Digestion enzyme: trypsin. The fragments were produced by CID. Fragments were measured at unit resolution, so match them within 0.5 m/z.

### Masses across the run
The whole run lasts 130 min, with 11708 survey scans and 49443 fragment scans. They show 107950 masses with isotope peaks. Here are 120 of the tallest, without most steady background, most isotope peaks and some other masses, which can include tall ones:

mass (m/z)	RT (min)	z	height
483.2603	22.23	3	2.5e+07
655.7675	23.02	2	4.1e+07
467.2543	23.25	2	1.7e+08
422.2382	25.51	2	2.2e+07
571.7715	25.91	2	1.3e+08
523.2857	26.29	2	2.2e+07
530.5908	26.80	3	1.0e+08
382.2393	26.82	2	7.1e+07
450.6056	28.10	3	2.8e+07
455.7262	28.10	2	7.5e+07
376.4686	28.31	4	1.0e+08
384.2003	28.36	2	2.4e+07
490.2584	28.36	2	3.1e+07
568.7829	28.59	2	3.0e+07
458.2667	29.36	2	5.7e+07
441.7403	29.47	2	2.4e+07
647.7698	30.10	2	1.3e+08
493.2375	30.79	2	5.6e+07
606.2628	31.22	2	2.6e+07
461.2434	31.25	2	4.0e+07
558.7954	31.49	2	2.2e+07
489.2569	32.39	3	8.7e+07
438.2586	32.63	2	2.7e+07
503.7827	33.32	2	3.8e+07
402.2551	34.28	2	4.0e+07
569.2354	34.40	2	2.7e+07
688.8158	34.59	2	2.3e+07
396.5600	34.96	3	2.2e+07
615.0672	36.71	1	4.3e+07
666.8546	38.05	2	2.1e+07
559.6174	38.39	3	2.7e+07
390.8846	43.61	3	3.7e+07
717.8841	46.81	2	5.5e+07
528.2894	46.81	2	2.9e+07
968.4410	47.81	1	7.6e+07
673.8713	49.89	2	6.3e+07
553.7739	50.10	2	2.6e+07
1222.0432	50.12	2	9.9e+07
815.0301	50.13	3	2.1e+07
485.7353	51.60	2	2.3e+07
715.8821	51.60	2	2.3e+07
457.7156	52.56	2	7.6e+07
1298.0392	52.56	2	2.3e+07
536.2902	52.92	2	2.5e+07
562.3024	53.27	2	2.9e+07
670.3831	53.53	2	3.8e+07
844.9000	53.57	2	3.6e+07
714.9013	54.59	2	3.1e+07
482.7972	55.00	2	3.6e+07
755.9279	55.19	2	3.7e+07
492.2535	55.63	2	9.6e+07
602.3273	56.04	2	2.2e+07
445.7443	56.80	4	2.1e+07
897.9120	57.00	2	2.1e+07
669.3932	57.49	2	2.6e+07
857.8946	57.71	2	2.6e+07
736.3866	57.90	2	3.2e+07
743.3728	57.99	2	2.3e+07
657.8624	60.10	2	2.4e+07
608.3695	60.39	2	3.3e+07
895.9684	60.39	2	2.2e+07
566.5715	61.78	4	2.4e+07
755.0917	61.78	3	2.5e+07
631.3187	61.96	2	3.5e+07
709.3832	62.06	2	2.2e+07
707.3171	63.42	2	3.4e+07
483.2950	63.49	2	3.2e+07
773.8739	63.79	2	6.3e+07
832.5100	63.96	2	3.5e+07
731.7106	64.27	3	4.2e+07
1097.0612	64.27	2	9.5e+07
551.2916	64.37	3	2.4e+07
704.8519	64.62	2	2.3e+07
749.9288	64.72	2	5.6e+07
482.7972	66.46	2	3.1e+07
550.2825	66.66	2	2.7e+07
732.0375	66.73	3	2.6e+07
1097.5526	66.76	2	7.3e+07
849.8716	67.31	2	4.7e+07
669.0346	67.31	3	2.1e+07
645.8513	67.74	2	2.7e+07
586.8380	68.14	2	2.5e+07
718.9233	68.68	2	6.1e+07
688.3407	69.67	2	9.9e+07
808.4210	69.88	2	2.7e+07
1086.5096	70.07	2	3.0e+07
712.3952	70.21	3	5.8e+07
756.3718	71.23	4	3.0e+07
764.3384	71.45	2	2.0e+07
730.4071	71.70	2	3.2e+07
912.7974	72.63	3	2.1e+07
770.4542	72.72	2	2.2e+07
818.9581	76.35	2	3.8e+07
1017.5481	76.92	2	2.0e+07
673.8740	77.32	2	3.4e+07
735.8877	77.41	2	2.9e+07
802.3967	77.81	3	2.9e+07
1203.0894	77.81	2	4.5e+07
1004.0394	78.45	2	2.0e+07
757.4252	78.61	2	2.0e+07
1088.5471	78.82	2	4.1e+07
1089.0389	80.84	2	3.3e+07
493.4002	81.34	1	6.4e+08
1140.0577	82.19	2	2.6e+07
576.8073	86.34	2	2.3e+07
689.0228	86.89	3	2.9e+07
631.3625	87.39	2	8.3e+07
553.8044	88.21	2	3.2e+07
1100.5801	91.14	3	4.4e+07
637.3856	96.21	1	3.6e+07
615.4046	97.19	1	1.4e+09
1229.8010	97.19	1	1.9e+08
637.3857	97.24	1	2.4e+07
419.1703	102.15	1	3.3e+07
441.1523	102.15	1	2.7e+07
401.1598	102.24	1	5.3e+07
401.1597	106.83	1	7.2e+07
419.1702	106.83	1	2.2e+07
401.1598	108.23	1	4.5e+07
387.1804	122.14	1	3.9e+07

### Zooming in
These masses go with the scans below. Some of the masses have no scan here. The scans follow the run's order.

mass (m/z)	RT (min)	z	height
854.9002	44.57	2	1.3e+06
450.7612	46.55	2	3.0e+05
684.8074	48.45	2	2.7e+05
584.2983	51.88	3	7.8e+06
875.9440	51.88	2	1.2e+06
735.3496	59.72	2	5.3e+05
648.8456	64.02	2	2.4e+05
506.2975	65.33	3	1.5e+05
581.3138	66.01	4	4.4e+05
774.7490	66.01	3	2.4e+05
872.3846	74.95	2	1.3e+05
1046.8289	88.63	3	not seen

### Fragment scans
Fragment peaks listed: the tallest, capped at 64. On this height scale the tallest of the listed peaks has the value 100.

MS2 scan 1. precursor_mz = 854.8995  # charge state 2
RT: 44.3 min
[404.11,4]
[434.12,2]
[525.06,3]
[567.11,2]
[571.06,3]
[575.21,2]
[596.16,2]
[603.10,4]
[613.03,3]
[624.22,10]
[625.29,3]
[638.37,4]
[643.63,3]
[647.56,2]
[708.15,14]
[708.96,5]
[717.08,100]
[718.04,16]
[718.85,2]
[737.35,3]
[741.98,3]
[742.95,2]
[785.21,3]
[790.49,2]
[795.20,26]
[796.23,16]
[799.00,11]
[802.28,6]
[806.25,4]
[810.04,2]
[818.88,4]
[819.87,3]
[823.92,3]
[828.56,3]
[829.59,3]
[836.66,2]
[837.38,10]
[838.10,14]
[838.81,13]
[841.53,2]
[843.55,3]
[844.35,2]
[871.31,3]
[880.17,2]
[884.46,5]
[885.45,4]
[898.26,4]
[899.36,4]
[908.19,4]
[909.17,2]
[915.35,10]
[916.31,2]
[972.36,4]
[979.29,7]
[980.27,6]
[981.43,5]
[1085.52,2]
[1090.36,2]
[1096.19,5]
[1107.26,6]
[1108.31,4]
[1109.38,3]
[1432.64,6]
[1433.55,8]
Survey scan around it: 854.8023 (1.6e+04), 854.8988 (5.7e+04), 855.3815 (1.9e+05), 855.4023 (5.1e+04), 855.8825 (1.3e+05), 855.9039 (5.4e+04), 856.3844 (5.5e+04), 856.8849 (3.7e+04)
Peaks accounted for:
| m/z | ion |
|---|---|
| 404.11 | y4+ |
| 567.11 | y5+ |
| 624.22 | y6+ |
| 737.35 | y7+ |
| 972.36 | b8+ |
| 1085.52 | b9+ |
| 596.16 | b5-NH3+ |
| 625.29 | y6+ 13C |
Plausible peptides: {"LLEQEDEDLGYDAAK": "90%"}

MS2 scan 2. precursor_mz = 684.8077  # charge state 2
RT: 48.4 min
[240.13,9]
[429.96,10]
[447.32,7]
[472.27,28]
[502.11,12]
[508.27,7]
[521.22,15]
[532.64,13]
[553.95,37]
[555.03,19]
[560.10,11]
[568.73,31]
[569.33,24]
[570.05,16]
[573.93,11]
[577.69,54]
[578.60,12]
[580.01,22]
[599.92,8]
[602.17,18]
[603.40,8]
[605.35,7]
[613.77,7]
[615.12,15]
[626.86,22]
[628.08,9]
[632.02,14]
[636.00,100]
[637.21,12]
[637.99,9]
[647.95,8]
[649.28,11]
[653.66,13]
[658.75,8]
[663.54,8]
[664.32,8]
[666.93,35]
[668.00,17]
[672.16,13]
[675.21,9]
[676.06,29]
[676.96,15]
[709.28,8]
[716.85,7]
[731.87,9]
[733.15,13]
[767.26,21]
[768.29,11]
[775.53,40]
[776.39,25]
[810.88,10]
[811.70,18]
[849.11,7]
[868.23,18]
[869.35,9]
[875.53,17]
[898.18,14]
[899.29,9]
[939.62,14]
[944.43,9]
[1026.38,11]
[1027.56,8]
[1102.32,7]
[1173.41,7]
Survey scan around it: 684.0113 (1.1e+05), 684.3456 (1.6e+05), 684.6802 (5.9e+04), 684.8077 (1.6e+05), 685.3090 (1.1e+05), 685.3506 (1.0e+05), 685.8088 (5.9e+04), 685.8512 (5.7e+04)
Peaks accounted for:
| m/z | ion |
|---|---|
| 521.22 | y4+ |
| 636.00 | y5+ |
| 767.26 | y6+ |
| 898.18 | y7+ |
| 1026.38 | y8+ |
| 577.69 | y9++ |
| 602.17 | b5+ |
| 733.15 | b6+ |
| 568.73 | y9-H2O++ |
| 676.06 | precursor-H2O++ |
| 768.29 | y6+ 13C |
| 899.29 | y7+ 13C |
| 1027.56 | y8+ 13C |
Plausible peptides: {"TIQQMMDTMNR": "99%"}

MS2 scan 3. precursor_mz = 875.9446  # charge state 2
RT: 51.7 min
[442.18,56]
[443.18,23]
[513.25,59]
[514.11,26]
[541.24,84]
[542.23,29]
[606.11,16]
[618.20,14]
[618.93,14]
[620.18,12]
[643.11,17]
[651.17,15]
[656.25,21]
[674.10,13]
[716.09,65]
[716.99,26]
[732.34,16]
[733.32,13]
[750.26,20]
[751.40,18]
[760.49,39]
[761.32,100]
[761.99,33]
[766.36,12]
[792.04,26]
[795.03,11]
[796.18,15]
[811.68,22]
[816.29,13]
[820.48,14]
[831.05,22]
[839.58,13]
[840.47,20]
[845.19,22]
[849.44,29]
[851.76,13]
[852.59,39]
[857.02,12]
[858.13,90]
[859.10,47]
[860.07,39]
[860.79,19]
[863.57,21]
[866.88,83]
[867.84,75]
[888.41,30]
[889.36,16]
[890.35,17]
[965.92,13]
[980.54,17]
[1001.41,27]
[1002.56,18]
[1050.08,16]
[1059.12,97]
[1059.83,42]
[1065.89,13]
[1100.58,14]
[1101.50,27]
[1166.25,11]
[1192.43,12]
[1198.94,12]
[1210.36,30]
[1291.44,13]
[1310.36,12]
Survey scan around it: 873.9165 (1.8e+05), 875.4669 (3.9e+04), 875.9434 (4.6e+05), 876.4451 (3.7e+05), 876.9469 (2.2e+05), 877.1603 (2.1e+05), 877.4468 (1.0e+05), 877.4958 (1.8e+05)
Peaks accounted for:
| m/z | ion |
|---|---|
| 442.18 | y4+ |
| 541.24 | y5+ |
| 656.25 | y6+ |
| 888.41 | y8+ |
| 1001.41 | y9+ |
| 1100.58 | y10+ |
| 761.32 | y14++ |
| 514.11 | b5+ |
| 651.17 | b6+ |
| 750.26 | b7+ |
| 1210.36 | b11+ |
| 1192.43 | b11-H2O+ |
| 1291.44 | b12-H2O+ |
| 732.34 | b7-H2O+ or b14++ |
| 866.88 | precursor-H2O++ |
| 443.18 | y4+ 13C |
| 542.23 | y5+ 13C |
| 889.36 | y8+ 13C |
| 1002.56 | y9+ 13C |
Plausible peptides: {"ETPEGHVITMDVPGLR": "99%"}

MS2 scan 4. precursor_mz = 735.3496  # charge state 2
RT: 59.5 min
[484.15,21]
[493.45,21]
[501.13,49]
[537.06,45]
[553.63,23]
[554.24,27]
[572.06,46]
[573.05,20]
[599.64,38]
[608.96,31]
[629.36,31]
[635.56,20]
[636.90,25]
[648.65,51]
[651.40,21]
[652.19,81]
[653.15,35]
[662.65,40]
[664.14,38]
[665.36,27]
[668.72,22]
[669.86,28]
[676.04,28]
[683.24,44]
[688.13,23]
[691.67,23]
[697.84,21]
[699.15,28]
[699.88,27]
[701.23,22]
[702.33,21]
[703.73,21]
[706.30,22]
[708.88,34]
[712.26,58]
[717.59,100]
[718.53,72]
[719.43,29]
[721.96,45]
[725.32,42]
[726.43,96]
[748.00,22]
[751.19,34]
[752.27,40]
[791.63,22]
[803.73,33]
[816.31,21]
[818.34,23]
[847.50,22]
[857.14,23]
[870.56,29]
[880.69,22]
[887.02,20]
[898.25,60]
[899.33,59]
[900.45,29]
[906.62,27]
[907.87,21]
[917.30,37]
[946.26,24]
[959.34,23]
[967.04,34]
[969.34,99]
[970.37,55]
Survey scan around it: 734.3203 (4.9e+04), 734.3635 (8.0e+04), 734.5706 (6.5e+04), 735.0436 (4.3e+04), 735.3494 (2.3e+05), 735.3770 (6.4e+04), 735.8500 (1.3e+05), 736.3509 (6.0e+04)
Peaks accounted for:
| m/z | ion |
|---|---|
| 537.06 | y4+ |
| 652.19 | y5+ |
| 751.19 | y6+ |
| 898.25 | y7+ |
| 969.34 | y8+ |
| 501.13 | b5+ |
| 572.06 | b6+ |
| 818.34 | b8+ |
| 484.15 | b5-NH3+ |
| 701.23 | b7-H2O+ |
| 726.43 | precursor-H2O++ |
| 573.05 | b6+ 13C |
| 653.15 | y5+ 13C |
| 970.37 | y8+ 13C |
Plausible peptides: {"DGSQLAFVDNEFK": "90%"}

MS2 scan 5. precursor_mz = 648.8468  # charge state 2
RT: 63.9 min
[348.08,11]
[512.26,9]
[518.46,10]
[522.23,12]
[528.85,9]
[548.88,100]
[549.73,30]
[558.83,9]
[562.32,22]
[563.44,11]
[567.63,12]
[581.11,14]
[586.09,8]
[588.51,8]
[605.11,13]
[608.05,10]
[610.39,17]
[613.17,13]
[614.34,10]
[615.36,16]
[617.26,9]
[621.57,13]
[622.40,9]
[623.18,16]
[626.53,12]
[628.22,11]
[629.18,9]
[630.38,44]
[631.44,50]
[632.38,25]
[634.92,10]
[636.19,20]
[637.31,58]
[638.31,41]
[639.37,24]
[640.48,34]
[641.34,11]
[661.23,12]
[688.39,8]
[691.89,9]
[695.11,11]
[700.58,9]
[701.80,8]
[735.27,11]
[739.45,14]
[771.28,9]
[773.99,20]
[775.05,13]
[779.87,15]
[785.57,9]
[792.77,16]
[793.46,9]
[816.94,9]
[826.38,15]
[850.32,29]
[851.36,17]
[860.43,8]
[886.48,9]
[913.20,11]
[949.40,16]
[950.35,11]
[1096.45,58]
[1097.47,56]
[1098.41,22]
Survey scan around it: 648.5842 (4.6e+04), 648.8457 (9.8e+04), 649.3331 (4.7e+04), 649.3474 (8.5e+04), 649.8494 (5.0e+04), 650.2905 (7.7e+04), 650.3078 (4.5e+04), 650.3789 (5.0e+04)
Peaks accounted for:
| m/z | ion |
|---|---|
| 522.23 | y4+ |
| 735.27 | y6+ |
| 850.32 | y7+ |
| 949.40 | y8+ |
| 1096.45 | y9+ |
| 548.88 | y9++ |
| 348.08 | b3+ |
| 562.32 | b5+ |
| 563.44 | b5+ 13C |
| 851.36 | y7+ 13C |
| 950.35 | y8+ 13C |
Plausible peptides: {"TVFVDNVDFLK": "99%"}

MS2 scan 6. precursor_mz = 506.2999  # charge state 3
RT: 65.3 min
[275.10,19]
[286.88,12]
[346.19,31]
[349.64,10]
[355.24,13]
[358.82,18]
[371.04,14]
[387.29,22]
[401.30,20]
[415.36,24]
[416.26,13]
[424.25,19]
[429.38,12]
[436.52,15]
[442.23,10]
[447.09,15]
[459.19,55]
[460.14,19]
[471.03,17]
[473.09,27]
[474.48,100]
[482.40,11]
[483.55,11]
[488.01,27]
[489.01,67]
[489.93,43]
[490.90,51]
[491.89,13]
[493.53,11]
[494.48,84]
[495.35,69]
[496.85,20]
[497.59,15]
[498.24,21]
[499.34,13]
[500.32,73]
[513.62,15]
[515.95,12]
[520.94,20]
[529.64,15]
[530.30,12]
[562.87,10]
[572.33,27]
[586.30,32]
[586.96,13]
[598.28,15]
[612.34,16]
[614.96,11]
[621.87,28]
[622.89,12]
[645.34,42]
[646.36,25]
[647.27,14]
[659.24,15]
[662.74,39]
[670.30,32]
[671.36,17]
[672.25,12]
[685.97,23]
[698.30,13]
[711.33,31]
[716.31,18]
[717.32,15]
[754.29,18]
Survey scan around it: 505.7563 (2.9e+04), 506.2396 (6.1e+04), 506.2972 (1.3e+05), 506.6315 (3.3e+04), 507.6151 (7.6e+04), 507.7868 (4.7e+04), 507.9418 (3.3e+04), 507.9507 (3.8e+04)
Peaks accounted for:
| m/z | ion |
|---|---|
| 275.10 | y3+ |
| 346.19 | y4+ |
| 459.19 | y5+ |
| 572.33 | y6+ |
| 659.24 | y7+ |
| 716.31 | y8+ |
| 358.82 | y8++ |
| 355.24 | b3+ |
| 670.30 | b6+ |
| 401.30 | b7++ |
| 586.30 | b11++ |
| 621.87 | b12++ |
| 424.25 | y9++ or b4-H2O+ |
| 442.23 | b4+ or y5-NH3+ |
| 685.97 | b14++ or y14-H2O++ |
| 500.32 | precursor-H2O+++ |
| 460.14 | y5+ 13C |
| 671.36 | b6+ 13C |
Plausible peptides: {"KLISLDMGSLLAGAK": "98%"}

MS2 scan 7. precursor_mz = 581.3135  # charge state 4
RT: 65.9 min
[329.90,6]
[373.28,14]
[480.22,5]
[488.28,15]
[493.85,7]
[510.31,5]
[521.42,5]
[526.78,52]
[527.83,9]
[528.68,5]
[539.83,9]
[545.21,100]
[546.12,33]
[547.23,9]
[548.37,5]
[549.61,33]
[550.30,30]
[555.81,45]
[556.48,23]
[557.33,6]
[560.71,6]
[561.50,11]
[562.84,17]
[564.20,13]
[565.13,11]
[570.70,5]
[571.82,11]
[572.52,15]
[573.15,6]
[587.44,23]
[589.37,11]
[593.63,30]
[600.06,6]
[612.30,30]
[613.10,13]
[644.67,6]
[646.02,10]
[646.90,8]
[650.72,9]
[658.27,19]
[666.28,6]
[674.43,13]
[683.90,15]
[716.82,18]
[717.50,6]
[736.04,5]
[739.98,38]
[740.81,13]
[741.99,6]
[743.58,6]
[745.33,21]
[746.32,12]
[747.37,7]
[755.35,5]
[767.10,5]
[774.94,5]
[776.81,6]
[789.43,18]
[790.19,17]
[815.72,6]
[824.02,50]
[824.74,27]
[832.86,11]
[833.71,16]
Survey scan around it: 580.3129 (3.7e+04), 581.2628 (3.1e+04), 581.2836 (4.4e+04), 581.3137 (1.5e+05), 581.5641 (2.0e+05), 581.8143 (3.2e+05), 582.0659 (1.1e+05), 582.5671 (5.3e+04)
Peaks accounted for:
| m/z | ion |
|---|---|
| 373.28 | y3+ |
| 488.28 | y4+ |
| 545.21 | y5+ |
| 658.27 | y6+ |
| 745.33 | y7+ |
| 550.30 | y15+++ |
| 589.37 | b10++ |
| 646.02 | b11++ |
| 739.98 | b13++ |
| 526.78 | b14+++ |
| 832.86 | b15++ |
| 555.81 | b15+++ |
| 824.02 | b15-H2O++ |
| 674.43 | b6+ or b12++ |
| 789.43 | b7+ or b14++ |
| 546.12 | y5+ 13C |
| 746.32 | y7+ 13C |
Plausible peptides: {"HIPVINDKEMIGMVSIGDVVR": "99%"}

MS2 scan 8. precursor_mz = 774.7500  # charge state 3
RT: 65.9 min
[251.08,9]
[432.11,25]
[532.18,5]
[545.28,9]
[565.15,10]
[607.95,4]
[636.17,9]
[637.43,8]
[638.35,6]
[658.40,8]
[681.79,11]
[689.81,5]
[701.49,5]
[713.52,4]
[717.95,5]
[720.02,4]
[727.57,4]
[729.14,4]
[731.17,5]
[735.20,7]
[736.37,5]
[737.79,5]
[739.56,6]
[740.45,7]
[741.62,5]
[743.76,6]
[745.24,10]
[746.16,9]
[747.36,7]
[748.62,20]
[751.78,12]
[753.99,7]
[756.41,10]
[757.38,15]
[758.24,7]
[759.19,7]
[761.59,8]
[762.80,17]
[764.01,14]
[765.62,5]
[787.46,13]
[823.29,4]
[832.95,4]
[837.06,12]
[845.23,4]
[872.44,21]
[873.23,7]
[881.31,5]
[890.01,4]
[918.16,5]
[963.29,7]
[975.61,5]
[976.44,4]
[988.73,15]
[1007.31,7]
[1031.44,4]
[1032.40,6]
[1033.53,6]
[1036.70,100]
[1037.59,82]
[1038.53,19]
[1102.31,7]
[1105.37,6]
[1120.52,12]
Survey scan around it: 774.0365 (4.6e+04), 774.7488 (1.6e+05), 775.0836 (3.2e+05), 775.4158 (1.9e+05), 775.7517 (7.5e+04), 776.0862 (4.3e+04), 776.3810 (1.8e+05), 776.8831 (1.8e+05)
The same neutral mass as scan 7, at another charge and at about the same time. The peaks in common include that scan's b15++, y5+, y6+ and y7+.
Peaks accounted for:
| m/z | ion |
|---|---|
| 545.28 | y5+ |
| 658.40 | y6+ |
| 745.24 | y7+ |
| 1032.40 | y10+ |
| 1036.70 | y19++ |
| 251.08 | b2+ |
| 832.95 | b15++ |
| 918.16 | b17++ |
Plausible peptides: {"HIPVINDKEMIGMVSIGDVVR": "90%"}

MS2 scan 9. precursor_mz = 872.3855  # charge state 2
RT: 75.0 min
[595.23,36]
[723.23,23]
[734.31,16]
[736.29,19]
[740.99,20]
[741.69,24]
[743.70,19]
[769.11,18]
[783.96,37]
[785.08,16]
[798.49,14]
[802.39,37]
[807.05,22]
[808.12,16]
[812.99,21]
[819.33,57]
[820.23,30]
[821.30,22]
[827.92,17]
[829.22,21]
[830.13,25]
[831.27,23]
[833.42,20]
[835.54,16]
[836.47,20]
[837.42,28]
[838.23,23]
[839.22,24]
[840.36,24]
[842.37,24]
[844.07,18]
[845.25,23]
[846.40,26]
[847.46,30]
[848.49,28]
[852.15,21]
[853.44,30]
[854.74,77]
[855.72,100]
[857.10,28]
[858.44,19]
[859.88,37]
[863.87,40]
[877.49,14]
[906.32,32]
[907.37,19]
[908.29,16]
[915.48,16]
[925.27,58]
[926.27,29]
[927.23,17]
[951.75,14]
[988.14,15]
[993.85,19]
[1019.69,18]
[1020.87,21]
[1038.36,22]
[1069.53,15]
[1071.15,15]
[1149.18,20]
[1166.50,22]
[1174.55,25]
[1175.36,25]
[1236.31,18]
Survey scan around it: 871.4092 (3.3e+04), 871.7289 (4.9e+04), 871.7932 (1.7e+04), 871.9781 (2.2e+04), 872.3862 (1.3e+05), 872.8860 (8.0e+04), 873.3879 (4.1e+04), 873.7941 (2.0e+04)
Peaks accounted for:
| m/z | ion |
|---|---|
| 595.23 | y5+ |
| 723.23 | y6+ |
| 925.27 | y8+ |
| 1038.36 | y9+ |
| 1166.50 | y10+ |
| 819.33 | b6+ |
| 906.32 | b7+ |
| 802.39 | b6-NH3+ |
| 820.23 | b6+ 13C |
| 907.37 | b7+ 13C |
| 926.27 | y8+ 13C |
Plausible peptides: {"DFWEQLSDQSFDAR": "99%"}

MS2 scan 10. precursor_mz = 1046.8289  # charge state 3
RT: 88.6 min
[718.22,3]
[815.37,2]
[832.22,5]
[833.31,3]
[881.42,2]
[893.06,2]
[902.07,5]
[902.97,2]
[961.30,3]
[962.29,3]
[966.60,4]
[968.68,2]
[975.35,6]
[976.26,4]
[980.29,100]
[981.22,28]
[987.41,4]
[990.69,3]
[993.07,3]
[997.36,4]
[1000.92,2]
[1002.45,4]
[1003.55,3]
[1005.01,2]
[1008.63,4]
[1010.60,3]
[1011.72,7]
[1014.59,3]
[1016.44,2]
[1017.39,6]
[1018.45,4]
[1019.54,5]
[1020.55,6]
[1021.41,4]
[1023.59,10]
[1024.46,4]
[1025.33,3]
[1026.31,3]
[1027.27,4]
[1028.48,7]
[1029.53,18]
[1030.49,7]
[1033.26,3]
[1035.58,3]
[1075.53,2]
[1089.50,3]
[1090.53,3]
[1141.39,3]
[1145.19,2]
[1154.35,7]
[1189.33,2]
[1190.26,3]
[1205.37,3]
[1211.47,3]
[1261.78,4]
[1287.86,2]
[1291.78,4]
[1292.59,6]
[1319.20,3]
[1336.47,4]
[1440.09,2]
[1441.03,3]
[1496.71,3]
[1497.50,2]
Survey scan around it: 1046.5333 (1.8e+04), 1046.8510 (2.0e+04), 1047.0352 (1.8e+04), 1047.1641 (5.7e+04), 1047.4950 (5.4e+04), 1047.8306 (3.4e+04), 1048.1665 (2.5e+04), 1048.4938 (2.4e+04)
Peaks accounted for:
| m/z | ion |
|---|---|
| 718.22 | y6+ |
| 832.22 | y7+ |
| 961.30 | y8+ |
| 1336.47 | y11+ |
| 1023.59 | b19-H2O++ |
| 833.31 | y7+ 13C |
Plausible peptides: {"EKGAEPSEFEESVAQALFDLENTNNELK": "80%", "EKGAEPTEFEESVGQALFDLENTNNELK": "10%"}
Another sequence also explains some of the peaks.

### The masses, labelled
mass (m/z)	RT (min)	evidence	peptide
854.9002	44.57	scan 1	LLEQEDEDLGYDAAK
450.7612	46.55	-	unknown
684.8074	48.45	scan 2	TIQQMMDTMNR
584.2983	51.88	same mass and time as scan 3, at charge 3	ETPEGHVITMDVPGLR
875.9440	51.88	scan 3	ETPEGHVITMDVPGLR
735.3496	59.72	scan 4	DGSQLAFVDNEFK
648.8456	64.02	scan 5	TVFVDNVDFLK
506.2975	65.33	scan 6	KLISLDMGSLLAGAK
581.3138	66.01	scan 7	HIPVINDKEMIGMVSIGDVVR
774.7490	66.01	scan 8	HIPVINDKEMIGMVSIGDVVR
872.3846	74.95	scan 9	DFWEQLSDQSFDAR
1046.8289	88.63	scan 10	EKGAEPSEFEESVAQALFDLENTNNELK (uncertain)